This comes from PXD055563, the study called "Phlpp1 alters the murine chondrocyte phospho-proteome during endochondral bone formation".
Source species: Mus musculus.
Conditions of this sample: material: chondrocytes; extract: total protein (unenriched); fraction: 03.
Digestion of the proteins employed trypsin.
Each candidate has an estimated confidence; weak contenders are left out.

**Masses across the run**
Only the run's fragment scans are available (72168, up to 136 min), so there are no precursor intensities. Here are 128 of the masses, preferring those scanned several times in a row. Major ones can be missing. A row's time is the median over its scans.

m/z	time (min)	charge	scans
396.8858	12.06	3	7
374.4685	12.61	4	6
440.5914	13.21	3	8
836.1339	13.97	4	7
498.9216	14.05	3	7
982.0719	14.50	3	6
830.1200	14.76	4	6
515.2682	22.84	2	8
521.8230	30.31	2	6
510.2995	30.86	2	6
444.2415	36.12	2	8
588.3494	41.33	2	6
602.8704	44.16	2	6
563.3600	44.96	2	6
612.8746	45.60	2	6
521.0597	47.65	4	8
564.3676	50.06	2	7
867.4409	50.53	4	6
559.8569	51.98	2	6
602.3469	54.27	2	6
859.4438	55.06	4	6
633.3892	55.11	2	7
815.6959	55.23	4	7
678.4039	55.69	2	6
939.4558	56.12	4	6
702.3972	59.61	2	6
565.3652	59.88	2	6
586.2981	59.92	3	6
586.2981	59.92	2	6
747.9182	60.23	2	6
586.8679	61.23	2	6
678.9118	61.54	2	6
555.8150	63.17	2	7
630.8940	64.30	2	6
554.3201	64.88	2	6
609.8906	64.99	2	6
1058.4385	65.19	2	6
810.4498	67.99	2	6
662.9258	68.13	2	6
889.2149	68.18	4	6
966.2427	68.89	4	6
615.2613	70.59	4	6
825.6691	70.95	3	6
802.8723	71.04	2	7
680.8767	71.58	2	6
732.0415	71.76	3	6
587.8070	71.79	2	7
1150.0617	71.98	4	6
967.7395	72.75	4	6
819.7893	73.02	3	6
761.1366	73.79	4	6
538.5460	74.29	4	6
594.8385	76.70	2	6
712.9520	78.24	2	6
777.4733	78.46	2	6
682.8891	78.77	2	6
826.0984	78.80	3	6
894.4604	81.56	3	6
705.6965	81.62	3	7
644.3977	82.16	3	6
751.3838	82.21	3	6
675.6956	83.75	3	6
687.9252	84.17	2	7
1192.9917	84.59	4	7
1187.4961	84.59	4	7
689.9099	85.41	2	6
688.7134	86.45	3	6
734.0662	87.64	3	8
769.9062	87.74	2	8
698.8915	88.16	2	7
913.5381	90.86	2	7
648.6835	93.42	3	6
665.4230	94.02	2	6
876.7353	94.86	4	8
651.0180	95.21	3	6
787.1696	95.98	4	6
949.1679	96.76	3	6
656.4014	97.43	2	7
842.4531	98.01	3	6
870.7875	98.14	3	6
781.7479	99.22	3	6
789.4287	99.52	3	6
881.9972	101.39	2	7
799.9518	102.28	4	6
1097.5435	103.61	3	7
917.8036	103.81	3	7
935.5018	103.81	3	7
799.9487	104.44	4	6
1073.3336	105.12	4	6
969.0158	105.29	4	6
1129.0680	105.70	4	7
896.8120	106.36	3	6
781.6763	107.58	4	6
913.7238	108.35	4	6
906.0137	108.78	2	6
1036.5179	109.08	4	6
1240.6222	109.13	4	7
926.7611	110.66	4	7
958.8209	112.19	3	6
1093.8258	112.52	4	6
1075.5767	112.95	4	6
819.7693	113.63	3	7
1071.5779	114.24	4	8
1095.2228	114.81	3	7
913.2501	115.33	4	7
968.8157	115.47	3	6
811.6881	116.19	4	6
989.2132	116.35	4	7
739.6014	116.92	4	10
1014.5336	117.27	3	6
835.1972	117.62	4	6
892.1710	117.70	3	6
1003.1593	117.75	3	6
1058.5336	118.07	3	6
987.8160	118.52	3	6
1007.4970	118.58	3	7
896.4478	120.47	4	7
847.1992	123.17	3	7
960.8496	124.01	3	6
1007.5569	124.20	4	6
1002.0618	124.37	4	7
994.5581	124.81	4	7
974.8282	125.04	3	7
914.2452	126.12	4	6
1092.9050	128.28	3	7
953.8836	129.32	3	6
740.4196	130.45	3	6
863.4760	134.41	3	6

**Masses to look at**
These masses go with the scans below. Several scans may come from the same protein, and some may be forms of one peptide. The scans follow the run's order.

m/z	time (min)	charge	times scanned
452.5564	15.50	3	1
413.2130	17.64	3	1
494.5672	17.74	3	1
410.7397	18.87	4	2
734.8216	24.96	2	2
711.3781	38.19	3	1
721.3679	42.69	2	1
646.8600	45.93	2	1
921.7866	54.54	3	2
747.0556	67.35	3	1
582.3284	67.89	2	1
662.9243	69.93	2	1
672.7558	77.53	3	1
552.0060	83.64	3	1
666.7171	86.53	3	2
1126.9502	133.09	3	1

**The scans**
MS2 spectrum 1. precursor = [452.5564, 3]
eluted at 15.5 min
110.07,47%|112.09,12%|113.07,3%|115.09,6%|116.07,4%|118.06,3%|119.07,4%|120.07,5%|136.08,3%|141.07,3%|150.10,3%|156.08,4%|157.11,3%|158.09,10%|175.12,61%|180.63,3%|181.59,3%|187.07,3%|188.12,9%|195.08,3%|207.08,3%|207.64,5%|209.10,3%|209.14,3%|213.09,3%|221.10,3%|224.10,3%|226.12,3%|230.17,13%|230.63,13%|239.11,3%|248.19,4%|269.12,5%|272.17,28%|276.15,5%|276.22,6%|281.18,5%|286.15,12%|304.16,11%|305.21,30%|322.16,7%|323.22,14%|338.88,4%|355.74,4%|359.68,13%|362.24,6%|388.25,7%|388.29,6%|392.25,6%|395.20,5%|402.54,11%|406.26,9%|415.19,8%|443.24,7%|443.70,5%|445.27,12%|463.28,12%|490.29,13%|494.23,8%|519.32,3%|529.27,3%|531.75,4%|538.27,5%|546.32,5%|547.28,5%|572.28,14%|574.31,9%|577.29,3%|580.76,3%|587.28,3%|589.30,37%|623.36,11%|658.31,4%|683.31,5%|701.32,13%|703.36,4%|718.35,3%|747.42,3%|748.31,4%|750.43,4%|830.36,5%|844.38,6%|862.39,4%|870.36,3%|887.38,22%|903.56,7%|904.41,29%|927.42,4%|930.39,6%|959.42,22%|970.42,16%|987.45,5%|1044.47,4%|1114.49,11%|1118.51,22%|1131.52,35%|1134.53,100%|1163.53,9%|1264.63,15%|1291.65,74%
Ranking:
1. (tmtpro)-M(ox)GEEERER	0.99
Explained peaks: y1 175.12 | y4 589.30 | cleaved tag 305.21 | y7 904.41 | y7-NH3 887.38 | y4-NH3 572.28 | y3²⁺ 230.63 | y5-NH3 701.32 | y5²⁺ 359.68 | b2-CH4SO 445.27 | Imm-R-NH3 112.09 | y2-H2O 286.15 | y2 304.16 | y1-NH3 158.09 | b3-CH4SO 574.31 | b7-H2O 1163.53 | y6-H2O²⁺ 415.19 | y3-NH3 443.24 | y7-H2O²⁺ 443.70 | y6-NH3 830.36 | b4-CH4SO 703.36 | y1-H2O 157.11 | y5 718.35

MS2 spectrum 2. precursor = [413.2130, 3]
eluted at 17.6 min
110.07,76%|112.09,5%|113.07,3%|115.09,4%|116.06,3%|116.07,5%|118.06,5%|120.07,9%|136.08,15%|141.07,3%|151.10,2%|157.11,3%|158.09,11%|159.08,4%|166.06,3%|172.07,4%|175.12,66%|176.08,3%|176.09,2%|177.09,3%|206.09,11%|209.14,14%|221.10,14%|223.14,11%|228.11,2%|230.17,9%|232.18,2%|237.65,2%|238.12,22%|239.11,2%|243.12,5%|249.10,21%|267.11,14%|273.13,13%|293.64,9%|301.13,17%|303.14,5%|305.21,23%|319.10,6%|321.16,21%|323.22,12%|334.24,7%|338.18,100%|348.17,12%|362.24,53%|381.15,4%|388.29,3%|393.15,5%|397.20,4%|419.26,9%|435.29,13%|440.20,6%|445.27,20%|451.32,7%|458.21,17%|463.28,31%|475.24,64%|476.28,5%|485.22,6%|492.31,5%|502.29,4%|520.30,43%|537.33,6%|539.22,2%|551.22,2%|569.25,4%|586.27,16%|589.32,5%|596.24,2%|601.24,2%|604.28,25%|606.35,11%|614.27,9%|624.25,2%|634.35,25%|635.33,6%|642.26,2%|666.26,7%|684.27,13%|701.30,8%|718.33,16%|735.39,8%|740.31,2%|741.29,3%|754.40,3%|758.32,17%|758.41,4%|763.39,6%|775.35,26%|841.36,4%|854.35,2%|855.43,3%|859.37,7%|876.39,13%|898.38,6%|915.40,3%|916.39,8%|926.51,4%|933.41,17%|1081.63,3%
Ranking:
1. (tmtpro)-GTGNEHYR	0.99
Explained peaks: y2 338.18 | Imm-H 110.07 | y1 175.12 | y3 475.24 | b1 362.24 | b3 520.30 | b2 463.28 | y6 775.35 | y4 604.28 | b4 634.35 | cleaved tag 305.21 | y3²⁺ 238.12 | y2-NH3 321.16 | internal EH-H2O 249.10 | b2-H2O 445.27 | y3-NH3 458.21 | internal HY 301.13 | y6-NH3 758.32 | y5 718.33 | y4-H2O 586.27 | Imm-Y 136.08 | internal EH 267.11 | internal HY-CO 273.13 | y7 876.39 | a2 435.29 | y1-NH3 158.09 | a4 606.35 | y4-H2O²⁺ 293.64 | a5 735.39 | y5-NH3 701.30 | a1 334.24 | y7-NH3 859.37 | b5 763.39 | Imm-R-NH3 112.09 | a3 492.31 | b3-H2O 502.29 | internal GN 172.07 | internal NEH 381.15 | internal TG 159.08 | internal TG-H2O 141.07 | y1-H2O 157.11 | internal EH-CO 239.11

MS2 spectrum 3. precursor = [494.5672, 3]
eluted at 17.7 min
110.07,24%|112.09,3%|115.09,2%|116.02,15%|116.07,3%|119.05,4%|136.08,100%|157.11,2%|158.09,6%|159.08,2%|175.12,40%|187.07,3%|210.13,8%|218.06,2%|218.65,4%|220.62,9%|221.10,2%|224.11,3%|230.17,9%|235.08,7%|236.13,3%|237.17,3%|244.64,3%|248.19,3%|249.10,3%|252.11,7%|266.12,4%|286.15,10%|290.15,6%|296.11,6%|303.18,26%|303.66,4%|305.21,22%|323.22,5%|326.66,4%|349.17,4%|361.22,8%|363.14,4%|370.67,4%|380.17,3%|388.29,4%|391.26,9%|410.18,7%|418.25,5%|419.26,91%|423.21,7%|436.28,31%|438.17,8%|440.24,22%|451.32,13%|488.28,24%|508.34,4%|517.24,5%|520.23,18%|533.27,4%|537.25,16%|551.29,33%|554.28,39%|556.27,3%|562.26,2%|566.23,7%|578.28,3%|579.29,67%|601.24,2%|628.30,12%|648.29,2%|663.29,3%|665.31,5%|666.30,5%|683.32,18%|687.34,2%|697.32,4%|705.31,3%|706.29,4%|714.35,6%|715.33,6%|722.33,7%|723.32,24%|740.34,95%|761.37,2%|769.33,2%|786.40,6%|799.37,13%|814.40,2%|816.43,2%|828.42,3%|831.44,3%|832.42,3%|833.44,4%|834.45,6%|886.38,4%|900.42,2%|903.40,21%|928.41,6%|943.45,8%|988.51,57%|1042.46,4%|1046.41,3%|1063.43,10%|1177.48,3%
Ranking:
1. (tmtpro)-NC(cam)YGENHQR	0.99
Explained peaks: Imm-Y 136.08 | y6 740.34 | b1 419.26 | b2 579.29 | y1 175.12 | y4 554.28 | a2 551.29 | y2 303.18 | Imm-H 110.07 | y6-NH3 723.32 | y3 440.24 | cleaved tag 305.21 | y7 903.40 | y5 683.32 | y4-NH3 537.25 | b4 799.37 | y8 1063.43 | y2-NH3 286.15 | a1 391.26 | y3²⁺ 220.62 | internal GENH 438.17 | y6-H2O 722.33 | y3-NH3 423.21 | internal NH 252.11 | y1-NH3 158.09 | b5 928.41 | a3 714.35 | y5-H2O 665.31 | y5-NH3 666.30 | internal HQ 266.12 | y7-NH3 886.38 | y6²⁺ 370.67 | b6 1042.46 | Imm-R-NH3 112.09 | internal NHQ 380.17 | internal GE 187.07 | internal NH-CO 224.11 | y8-NH3 1046.41 | internal GE-CO 159.08 | b2-NH3 562.26 | a5 900.42 | y1-H2O 157.11

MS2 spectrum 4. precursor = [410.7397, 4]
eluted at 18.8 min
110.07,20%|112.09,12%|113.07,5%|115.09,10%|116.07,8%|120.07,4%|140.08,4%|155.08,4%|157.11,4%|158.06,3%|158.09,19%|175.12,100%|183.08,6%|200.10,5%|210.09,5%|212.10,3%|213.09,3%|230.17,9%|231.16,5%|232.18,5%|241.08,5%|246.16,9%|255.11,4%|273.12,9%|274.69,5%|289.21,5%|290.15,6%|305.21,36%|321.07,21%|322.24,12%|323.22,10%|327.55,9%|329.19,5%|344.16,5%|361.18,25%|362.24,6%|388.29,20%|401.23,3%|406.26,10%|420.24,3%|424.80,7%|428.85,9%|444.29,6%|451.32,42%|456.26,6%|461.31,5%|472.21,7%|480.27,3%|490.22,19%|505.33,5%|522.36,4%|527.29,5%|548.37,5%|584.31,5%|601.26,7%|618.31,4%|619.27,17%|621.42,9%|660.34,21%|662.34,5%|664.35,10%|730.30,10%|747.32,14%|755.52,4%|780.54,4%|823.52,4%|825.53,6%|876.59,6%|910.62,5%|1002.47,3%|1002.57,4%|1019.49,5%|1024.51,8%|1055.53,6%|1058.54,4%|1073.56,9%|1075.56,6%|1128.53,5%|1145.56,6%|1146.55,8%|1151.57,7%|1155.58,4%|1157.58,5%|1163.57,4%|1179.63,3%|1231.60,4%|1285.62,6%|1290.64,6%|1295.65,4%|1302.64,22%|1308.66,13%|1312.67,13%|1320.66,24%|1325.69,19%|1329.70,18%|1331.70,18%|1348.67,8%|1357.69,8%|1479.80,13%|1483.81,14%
Ranking:
1. (tmtpro)-RK(tmtpro)QEEADR	0.99
Explained peaks: y1 175.12 | cleaved tag 305.21 | y3 361.18 | y1-NH3 158.09 | y4 490.22 | y5 619.27 | y6 747.32 | Imm-R-NH3 112.09 | y6-NH3 730.30 | y2-NH3 273.12 | y5-H2O 601.26 | y4-H2O 472.21 | y2 290.15 | b2-NH3 876.59 | b1 461.31 | y3-NH3 344.16 | b1²⁺ 231.16 | y1-H2O 157.11 | y7 1179.63

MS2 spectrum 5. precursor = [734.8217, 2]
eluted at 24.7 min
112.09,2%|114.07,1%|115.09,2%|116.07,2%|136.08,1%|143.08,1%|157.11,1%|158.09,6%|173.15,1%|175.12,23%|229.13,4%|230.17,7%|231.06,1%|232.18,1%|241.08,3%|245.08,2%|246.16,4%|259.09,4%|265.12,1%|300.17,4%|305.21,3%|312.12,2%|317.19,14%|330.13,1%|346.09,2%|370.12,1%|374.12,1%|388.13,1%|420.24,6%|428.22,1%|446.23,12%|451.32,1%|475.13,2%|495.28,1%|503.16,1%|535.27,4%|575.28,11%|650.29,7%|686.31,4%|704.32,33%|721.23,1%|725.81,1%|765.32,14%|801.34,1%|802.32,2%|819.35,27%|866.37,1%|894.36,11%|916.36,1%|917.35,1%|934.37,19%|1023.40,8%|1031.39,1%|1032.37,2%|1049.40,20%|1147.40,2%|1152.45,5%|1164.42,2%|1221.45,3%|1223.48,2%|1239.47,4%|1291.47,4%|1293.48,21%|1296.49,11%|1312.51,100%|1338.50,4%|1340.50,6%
Ranking:
1. (tmtpro)-N(deam)DDDEEEAAR	0.99
Explained peaks: y6 704.32 | y7 819.35 | y1 175.12 | y9 1049.40 | y8 934.37 | y3 317.19 | b4 765.32 | y4 446.23 | b5 894.36 | y5 575.28 | b6 1023.40 | b3 650.29 | b1 420.24 | y1-NH3 158.09 | b7 1152.45 | y6-H2O 686.31 | y2-NH3 229.13 | y2 246.16 | y3-NH3 300.17 | internal EE 259.09 | b2 535.27 | cleaved tag 305.21 | internal EE-H2O 241.08 | b8 1223.48 | internal AA-CO 115.09 | y7-NH3 802.32 | internal DE 245.08 | internal DDD 346.09 | y9-NH3 1032.37 | internal EEA-H2O 312.12 | Imm-R-NH3 112.09 | internal DDDE 475.13 | internal EEE-H2O 370.12 | precursor-H2O²⁺ 725.81 | internal AA 143.08 | a5 866.37 | y8-NH3 917.35 | internal EEE 388.13 | y8-H2O 916.36 | y4-H2O 428.22 | y9-H2O 1031.39 | y1-H2O 157.11 | y7-H2O 801.34 | internal DEEE 503.16 | internal EEA 330.13 | internal DD 231.06 | internal DEE 374.12

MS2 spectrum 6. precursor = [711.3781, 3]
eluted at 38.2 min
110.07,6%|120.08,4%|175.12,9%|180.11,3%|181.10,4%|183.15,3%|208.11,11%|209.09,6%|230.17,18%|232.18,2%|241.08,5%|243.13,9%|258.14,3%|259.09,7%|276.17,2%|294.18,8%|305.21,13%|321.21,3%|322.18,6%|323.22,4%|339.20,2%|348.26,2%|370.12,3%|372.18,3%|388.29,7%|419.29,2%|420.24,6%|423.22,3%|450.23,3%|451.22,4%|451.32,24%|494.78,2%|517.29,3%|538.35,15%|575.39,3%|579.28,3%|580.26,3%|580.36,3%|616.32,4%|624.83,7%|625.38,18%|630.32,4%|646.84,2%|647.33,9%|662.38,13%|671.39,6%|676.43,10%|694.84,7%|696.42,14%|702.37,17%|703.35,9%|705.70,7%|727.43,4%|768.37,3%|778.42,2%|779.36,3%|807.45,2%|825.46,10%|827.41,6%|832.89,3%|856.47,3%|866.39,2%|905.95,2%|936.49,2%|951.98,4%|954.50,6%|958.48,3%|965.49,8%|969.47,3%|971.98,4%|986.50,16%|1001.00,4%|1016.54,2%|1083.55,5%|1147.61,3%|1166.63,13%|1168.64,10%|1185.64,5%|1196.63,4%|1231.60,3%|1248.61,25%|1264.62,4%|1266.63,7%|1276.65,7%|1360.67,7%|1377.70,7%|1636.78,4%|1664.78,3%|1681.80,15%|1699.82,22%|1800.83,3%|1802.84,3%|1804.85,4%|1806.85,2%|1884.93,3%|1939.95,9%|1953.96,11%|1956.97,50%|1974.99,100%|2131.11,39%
Ranking:
1. (tmtpro)-RRGETENEEFEK(tmtpro)	0.90
Explained peaks: y1 451.32 | b11 1681.80 | cleaved tag 305.21 | b9²⁺ 703.35 | b9-NH3²⁺ 694.84 | b8 1276.65 | precursor-NH3³⁺ 705.70 | y11-H2O²⁺ 827.41 | y3 727.43 | b8-NH3²⁺ 630.32 | Imm-F 120.08 | y2 580.36 | b6²⁺ 517.29 | b11-NH3²⁺ 832.89 | b11-NH3 1664.78 | y4 856.47 | b7 1147.61 | b10-NH3²⁺ 768.37 | b6-NH3 1016.54

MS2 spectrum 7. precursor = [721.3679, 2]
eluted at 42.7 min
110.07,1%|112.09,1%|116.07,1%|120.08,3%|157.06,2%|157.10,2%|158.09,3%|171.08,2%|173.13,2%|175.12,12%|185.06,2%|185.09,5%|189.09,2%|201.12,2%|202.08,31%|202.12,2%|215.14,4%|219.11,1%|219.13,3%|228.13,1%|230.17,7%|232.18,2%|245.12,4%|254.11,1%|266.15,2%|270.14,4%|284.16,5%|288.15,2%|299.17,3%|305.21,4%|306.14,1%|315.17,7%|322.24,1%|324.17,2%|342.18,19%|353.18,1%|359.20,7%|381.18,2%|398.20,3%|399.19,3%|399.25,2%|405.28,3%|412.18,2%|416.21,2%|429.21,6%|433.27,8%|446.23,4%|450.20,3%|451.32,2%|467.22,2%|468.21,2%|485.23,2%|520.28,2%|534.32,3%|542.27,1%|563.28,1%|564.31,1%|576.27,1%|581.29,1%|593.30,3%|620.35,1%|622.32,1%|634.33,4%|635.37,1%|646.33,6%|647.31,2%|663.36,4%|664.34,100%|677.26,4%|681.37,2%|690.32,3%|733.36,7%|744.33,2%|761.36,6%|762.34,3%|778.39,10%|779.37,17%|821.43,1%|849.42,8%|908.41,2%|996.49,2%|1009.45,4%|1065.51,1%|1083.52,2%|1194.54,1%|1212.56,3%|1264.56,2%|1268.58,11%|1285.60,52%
Ranking:
1. (tmtpro)-QTEN(deam)AFSPSR	0.99
Explained peaks: y6 664.34 | y3-NH3 342.18 | y7 779.37 | y1 175.12 | b4 778.39 | b1 433.27 | b5 849.42 | y3 359.20 | b3-NH3 646.33 | y4-NH3 429.21 | b4-NH3 761.36 | internal SP 185.09 | y4 446.23 | b3 663.36 | y9 1009.45 | y2-NH3 245.12 | cleaved tag 305.21 | y7-NH3 762.34 | y5 593.30 | Imm-F 120.08 | b2 534.32 | y1-NH3 158.09 | a1 405.28 | internal SP-CO 157.10 | b6 996.49 | y6-NH3 647.31 | y8 908.41 | b7 1083.52 | y5-H2O²⁺ 288.15 | internal AFS 306.14 | Imm-R-NH3 112.09 | y5-NH3 576.27 | b7-H2O 1065.51 | a3 635.37 | a5 821.43 | internal AF 219.11

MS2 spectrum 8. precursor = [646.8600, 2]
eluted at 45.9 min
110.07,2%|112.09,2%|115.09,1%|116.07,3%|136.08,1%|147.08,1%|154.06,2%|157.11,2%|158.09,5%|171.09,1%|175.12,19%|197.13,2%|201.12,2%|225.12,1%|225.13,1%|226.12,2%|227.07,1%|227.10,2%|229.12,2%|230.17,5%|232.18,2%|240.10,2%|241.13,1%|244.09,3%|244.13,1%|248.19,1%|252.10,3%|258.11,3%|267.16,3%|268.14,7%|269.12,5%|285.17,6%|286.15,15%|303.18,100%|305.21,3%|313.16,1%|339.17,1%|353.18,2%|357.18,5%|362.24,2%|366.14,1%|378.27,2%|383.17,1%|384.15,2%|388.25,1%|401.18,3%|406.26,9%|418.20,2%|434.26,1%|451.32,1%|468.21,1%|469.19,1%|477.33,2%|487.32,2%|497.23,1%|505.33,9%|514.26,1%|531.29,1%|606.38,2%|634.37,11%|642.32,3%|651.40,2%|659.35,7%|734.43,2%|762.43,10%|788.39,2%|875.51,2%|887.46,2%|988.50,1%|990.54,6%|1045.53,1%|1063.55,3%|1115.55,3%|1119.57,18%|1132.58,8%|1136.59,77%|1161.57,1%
Ranking:
1. (tmtpro)-TVEQLDQR	0.99
Explained peaks: y2 303.18 | y1 175.12 | y2-NH3 286.15 | b3 634.37 | b4 762.43 | b1 406.26 | b2 505.33 | y5 659.35 | b6 990.54 | y2-H2O 285.17 | internal VEQ 357.18 | y1-NH3 158.09 | cleaved tag 305.21 | internal DQ 244.09 | y3-NH3 401.18 | y5-NH3 642.32 | internal EQ 258.11 | internal EQ-H2O 240.10 | a4 734.43 | y3 418.20 | y6 788.39 | Imm-R-NH3 112.09 | a3 606.38 | internal VE 229.12 | y7 887.46 | a1 378.27 | internal VE-CO 201.12 | a2 477.33 | b2-H2O 487.32 | y1-H2O 157.11 | b5 875.51 | y4 531.29 | y4-NH3 514.26 | internal VEQ-H2O 339.17

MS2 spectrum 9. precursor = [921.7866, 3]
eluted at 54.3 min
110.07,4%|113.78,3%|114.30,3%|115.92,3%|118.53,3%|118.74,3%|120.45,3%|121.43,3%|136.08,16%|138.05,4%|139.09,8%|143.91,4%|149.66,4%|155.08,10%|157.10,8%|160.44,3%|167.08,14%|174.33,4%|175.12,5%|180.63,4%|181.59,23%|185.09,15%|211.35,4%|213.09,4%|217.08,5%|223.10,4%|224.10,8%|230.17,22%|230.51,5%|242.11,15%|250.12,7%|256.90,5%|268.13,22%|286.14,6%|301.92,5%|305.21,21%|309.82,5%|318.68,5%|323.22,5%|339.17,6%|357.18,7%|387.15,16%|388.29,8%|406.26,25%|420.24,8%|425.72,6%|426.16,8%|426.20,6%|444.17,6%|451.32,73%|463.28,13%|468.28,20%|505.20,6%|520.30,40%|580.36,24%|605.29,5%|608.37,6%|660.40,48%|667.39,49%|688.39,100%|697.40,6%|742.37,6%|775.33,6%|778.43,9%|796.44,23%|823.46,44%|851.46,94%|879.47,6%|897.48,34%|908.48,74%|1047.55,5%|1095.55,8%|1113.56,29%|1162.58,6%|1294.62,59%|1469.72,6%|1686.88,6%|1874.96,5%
Ranking:
1. (tmtpro)-TGGPAYGPSSDPSTASETESEK(tmtpro)	0.99
Explained peaks: b5 688.39 | b6 851.46 | b7 908.48 | y1 451.32 | b11 1294.62 | y3 667.39 | a5 660.40 | a6 823.46 | b3 520.30 | y5 897.48 | y7 1113.56 | b1 406.26 | y2 580.36 | y4 796.44 | internal PST-H2O 268.13 | cleaved tag 305.21 | Imm-Y 136.08 | internal PSSD 387.15 | internal PS 185.09 | internal GPS 242.11 | internal PS-H2O 167.08 | b2 463.28 | internal GP 155.08 | y4-H2O 778.43 | internal PS-CO 157.10 | internal GPS-H2O 224.10 | y7-H2O 1095.55 | internal PSTA 357.18 | y11 1469.72 | internal PST 286.14 | y5-H2O 879.47 | internal SE 217.08 | internal DP 213.09

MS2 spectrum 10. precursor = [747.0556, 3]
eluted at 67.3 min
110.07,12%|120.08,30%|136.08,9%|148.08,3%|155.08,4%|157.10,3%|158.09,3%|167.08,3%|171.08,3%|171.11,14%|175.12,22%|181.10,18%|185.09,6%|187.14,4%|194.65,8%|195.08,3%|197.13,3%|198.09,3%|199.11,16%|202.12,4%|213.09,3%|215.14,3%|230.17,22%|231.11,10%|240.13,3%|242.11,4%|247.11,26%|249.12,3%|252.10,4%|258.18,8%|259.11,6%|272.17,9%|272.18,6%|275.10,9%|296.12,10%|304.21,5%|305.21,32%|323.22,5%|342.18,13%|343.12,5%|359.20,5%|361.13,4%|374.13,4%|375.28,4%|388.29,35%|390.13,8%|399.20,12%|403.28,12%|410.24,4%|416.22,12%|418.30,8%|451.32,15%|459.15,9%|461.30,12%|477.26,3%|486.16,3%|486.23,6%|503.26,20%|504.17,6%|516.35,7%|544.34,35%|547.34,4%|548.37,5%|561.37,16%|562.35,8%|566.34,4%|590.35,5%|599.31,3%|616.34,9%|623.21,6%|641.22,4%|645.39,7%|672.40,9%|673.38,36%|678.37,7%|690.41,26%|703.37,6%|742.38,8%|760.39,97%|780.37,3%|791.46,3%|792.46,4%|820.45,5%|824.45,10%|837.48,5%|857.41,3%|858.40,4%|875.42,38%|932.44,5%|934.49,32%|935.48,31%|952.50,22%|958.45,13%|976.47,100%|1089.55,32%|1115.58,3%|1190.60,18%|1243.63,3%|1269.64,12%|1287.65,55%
Ranking:
1. QK(tmtpro)EFDPTITDGSLSGPSR	0.99
Explained peaks: y10 976.47 | y8 760.39 | y13 1287.65 | y9 875.42 | b3-NH3 673.38 | b2-NH3 544.34 | y11 1089.55 | b5-H2O 934.49 | cleaved tag 305.21 | b5-NH3 935.48 | Imm-F 120.08 | b3 690.41 | b5 952.50 | y1 175.12 | y5 503.26 | y12 1190.60 | internal PT-H2O 181.10 | b2 561.37 | internal PT 199.11 | internal PT-CO 171.11 | y3-NH3 342.18 | y10-H2O 958.45 | y4 416.22 | y13-H2O 1269.64 | y4-NH3 399.20 | internal K(tmtpro)EFD 824.45 | b3-H2O 672.40 | y6 616.34 | y8-H2O 742.38 | internal K(tmtpro)E 562.35 | b2-H2O²⁺ 272.18 | internal PS 185.09 | y5-NH3 486.23 | y7 703.37 | b4-NH3 820.45 | b4 837.48 | y3 359.20 | internal TI-CO 187.14 | y9-NH3 858.40 | internal GP 155.08 | b4-H2O²⁺ 410.24 | internal SGP 242.11 | internal TDGS 361.13 | internal TI 215.14 | y1-NH3 158.09 | internal DP 213.09 | internal PS-H2O 167.08 | internal TI-H2O 197.13 | y6-NH3 599.31 | internal PS-CO 157.10 | y9-H2O 857.41

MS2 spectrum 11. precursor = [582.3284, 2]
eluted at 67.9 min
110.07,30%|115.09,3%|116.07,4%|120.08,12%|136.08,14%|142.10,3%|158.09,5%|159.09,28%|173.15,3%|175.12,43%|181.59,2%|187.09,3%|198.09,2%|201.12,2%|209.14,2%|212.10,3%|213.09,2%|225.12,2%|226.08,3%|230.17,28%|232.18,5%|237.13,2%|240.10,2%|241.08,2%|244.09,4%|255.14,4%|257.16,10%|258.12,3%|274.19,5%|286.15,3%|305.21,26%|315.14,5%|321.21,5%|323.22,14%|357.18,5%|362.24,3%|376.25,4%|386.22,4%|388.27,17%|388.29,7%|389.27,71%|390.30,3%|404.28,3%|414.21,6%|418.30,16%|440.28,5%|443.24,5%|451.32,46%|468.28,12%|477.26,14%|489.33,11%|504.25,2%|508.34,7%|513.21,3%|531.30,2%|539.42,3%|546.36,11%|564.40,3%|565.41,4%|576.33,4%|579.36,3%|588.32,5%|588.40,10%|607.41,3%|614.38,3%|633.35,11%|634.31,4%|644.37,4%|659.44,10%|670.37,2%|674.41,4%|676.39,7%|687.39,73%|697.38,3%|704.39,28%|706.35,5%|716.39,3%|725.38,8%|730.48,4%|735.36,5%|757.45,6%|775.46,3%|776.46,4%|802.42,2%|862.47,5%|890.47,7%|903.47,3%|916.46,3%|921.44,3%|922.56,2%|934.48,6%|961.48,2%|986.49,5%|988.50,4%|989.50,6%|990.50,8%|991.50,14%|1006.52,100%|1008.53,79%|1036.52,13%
Ranking:
1. (tmtpro)-GDVGAWVR	0.99
Explained peaks: y6 687.39 | y1 175.12 | Imm-W 159.09 | b5 704.39 | cleaved tag 305.21 | b2 477.26 | b4 633.35 | y2-NH3 257.16 | b6 890.47 | a5 676.39 | internal VGAW 414.21 | internal GAW 315.14 | y1-NH3 158.09 | y3-NH3 443.24 | y2 274.19 | y5 588.32 | a6 862.47 | b3 576.33 | y5-NH3²⁺ 286.15 | b1 362.24 | y4 531.30 | y6-NH3 670.37 | y7 802.42

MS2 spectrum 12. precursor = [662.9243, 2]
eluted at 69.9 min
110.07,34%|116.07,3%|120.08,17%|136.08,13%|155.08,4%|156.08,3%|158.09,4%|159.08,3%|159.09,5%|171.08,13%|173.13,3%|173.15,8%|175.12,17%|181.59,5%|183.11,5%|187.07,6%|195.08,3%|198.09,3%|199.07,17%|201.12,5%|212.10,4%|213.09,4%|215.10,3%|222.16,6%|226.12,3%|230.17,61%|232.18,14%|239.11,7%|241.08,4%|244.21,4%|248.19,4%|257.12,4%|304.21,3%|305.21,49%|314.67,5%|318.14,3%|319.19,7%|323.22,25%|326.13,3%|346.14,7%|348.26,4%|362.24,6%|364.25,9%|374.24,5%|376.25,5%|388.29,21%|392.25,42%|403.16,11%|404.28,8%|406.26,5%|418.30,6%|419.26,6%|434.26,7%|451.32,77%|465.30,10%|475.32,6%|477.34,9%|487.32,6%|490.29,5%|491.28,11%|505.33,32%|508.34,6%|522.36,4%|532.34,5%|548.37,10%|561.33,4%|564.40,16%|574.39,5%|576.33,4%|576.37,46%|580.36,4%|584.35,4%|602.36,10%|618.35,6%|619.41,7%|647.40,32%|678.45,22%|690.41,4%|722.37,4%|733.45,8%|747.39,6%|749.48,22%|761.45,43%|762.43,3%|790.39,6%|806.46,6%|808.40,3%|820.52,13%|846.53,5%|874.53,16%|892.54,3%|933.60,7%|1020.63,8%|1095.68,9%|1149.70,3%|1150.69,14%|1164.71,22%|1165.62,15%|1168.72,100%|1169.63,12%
Ranking:
1. (tmtpro)-SLAANLK(tmtpro)	0.98
Explained peaks: y1 451.32 | cleaved tag 305.21 | b3 576.37 | b5 761.45 | b1 392.25 | b4 647.40 | b2 505.33 | y4 749.48 | y3 678.45 | y2 564.40 | b6 874.53 | y5 820.52 | a3 548.37 | a1 364.25 | a2 477.34 | a5 733.45 | a4 619.41 | y6 933.60 | b2-H2O 487.32 | a6 846.53 | internal AAN 257.12

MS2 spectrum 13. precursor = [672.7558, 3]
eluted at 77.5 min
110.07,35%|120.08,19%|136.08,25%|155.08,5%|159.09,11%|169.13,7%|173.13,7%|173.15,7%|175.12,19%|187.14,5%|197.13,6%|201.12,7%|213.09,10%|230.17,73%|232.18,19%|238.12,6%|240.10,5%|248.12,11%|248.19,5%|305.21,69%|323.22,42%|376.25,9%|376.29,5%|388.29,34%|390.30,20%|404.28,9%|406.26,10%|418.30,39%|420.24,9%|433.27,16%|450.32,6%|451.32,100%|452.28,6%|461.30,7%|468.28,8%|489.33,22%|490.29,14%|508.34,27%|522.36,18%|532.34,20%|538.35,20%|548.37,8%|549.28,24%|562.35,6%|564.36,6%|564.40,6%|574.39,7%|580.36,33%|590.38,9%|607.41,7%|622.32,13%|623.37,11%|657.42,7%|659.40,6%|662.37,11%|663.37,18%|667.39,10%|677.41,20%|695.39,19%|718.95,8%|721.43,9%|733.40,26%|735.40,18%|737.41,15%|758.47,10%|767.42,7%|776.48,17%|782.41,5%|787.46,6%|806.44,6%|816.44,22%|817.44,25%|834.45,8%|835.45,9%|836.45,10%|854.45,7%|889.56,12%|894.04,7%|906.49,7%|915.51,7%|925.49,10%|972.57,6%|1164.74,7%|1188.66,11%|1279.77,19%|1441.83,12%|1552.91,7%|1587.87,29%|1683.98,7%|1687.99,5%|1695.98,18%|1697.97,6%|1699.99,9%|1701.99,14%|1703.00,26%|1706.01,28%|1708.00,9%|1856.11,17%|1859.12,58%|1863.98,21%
Ranking:
1. (tmtpro)-LATSVLK(tmtpro)DEK(tmtpro)	0.99
Explained peaks: y1 451.32 | cleaved tag 305.21 | b1 418.30 | y2 580.36 | b2 489.33 | b4 677.41 | a1 390.30 | y3 695.39 | b5 776.48 | b6 889.56 | b5-H2O 758.47 | b3 590.38 | b8²⁺ 718.95 | y2-H2O 562.35 | b4-H2O 659.40

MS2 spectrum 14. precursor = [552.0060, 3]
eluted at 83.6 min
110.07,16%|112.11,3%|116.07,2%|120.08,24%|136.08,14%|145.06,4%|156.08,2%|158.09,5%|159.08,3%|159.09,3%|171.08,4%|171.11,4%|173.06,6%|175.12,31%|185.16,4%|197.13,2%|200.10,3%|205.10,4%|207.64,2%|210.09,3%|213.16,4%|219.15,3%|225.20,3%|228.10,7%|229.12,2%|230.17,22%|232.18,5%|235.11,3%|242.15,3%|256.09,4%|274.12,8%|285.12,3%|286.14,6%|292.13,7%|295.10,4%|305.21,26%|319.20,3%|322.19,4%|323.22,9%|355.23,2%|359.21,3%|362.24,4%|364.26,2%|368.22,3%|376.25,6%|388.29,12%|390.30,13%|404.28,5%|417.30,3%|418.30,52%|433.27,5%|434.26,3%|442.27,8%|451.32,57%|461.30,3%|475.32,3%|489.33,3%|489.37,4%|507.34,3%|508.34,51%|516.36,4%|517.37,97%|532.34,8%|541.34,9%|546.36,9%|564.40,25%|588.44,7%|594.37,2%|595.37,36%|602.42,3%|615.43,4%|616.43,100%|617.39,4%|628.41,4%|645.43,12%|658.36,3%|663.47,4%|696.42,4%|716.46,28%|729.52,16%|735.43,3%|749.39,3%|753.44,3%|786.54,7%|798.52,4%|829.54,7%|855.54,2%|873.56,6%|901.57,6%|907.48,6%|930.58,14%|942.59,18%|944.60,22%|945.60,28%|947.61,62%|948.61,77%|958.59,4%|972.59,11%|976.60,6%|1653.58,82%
Ranking:
1. (tmtpro)-IVVLGDGTSGK(tmtpro)	0.99
Explained peaks: b3 616.43 | b2 517.37 | y1 451.32 | b1 418.30 | y2 508.34 | y3 595.37 | cleaved tag 305.21 | b4 729.52 | a1 390.30 | b5 786.54 | a3 588.44 | b6 901.57 | internal LGD 286.14 | y7-H2O 907.48 | a2 489.37 | b7 958.59 | y4 696.42 | y5-H2O²⁺ 368.22 | y5-H2O 735.43 | y5 753.44

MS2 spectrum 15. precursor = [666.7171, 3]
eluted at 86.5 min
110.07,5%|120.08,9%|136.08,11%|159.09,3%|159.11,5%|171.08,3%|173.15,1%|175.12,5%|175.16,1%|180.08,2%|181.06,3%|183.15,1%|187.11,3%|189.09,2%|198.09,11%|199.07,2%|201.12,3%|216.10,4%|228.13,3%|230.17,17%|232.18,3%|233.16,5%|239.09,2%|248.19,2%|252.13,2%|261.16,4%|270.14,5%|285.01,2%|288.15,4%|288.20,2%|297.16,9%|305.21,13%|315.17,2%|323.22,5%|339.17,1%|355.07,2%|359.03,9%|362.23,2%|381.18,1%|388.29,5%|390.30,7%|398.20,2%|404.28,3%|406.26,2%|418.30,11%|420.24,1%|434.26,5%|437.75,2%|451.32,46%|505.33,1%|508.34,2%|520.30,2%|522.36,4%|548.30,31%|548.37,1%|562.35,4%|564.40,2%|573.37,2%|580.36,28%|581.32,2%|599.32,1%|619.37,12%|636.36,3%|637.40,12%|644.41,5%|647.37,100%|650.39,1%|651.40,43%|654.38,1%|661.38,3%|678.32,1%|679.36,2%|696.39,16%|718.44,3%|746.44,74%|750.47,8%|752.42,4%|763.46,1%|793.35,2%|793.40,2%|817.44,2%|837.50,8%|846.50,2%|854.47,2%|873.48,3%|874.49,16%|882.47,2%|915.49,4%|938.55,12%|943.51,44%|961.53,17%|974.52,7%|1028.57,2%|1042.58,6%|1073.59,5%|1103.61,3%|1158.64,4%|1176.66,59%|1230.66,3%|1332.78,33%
Ranking:
1. (tmtpro)-ENVVQSVTSVAEK(tmtpro)	0.99
Explained peaks: b3 647.37 | b4 746.44 | y1 451.32 | b6-H2O 943.51 | y3 651.40 | b2 548.30 | y2 580.36 | b6 961.53 | b5 874.49 | cleaved tag 305.21 | y6 938.55 | a3 619.37 | internal QS-H2O 198.09 | internal VQS-H2O 297.16 | y4 750.47 | y5 837.50 | b7-H2O 1042.58 | internal SV-CO 159.11 | internal SVT-H2O 270.14 | b1 434.26 | y2-H2O 562.35 | internal QS 216.10 | internal SVT 288.15 | internal TS-H2O 171.08 | internal VQ 228.13 | internal SV 187.11 | internal VT 201.12 | b9-H2O 1230.66 | a4 718.44 | a5 846.50 | internal VQS 315.17 | internal TS 189.09 | a2 520.30 | a1 406.26

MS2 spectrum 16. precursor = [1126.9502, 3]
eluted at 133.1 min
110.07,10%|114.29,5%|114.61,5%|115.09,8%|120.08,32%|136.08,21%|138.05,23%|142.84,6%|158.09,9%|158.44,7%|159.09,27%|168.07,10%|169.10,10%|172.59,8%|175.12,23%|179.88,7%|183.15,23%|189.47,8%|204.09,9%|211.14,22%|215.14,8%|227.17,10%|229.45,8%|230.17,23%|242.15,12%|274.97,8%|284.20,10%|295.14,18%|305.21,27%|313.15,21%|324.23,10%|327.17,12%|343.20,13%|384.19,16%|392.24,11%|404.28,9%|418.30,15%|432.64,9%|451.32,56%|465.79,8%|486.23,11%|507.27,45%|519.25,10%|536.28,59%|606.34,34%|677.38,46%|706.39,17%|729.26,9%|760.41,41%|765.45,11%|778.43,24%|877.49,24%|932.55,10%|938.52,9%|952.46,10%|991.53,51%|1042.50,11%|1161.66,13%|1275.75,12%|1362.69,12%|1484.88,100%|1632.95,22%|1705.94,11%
Ranking:
1. (tmtpro)-SDVATVNWNAPSQAFPLITQLLGLPTYR with an M+2 precursor	0.99
Explained peaks: y13 1484.88 | y4 536.28 | b7 991.53 | b4 677.38 | b2 507.27 | b5-H2O 760.41 | b3 606.34 | Imm-F 120.08 | cleaved tag 305.21 | Imm-W 159.09 | b5 778.43 | b6 877.49 | y1 175.12 | internal PL-CO 183.15 | internal PL 211.14 | internal PSQ 313.15 | Imm-Y 136.08 | internal PSQ-H2O 295.14 | y6 706.39 | internal APSQ 384.19 | internal ITQ 343.20 | y10 1161.66 | b10 1362.69 | internal QL 242.15 | b1 392.24 | internal PLI 324.23 | y4-NH3 519.25 | y8 932.55 | internal LI 227.17 | internal LLG 284.20 | internal AP 169.10 | y1-NH3 158.09 | internal IT 215.14

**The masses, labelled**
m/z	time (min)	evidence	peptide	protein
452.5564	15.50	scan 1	(tmtpro)-M(ox)GEEERER	a variant or close relative of Cald1
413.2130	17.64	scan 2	(tmtpro)-GTGNEHYR	Nub1
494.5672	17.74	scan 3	(tmtpro)-NC(cam)YGENHQR	Nub1
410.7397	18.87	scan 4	(tmtpro)-RK(tmtpro)QEEADR	Cald1
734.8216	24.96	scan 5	(tmtpro)-N(deam)DDDEEEAAR	Cald1
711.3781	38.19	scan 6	(tmtpro)-RRGETENEEFEK(tmtpro)	Cald1
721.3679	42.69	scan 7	(tmtpro)-QTEN(deam)AFSPSR	Cald1
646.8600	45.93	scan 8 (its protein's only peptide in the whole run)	(tmtpro)-TVEQLDQR	Ddx49 (rests on one peptide)
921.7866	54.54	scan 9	(tmtpro)-TGGPAYGPSSDPSTASETESEK(tmtpro)	Fxr2
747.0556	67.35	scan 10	QK(tmtpro)EFDPTITDGSLSGPSR	Cald1
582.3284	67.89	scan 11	(tmtpro)-GDVGAWVR	Tbcd
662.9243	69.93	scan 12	(tmtpro)-SLAANLK(tmtpro)	Tbcd
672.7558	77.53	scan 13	(tmtpro)-LATSVLK(tmtpro)DEK(tmtpro)	Ctr9
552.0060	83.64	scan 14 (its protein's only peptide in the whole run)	(tmtpro)-IVVLGDGTSGK(tmtpro)	Rab28 (rests on one peptide)
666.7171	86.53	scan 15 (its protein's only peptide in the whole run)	(tmtpro)-ENVVQSVTSVAEK(tmtpro)	Sncg (rests on one peptide)
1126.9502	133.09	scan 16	(tmtpro)-SDVATVNWNAPSQAFPLITQLLGLPTYR with an M+2 precursor	Tbcd

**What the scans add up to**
- Scans 1, 4, 5, 6, 7 and 10: 6 peptides of Caldesmon 1 (Cald1, E9QA16) or of its close relatives.
- Scans 2 and 3: 2 peptides of NEDD8 ultimate buster 1 (Nub1, P54729). These scans cover residues 71-78 and 315-323 of its 614 residues.
- Scans 11, 12 and 16: 3 peptides of Tubulin-specific chaperone D (Tbcd, Q8BYA0). These scans cover residues 324-330, 868-875 and 955-982 of its 1196 residues.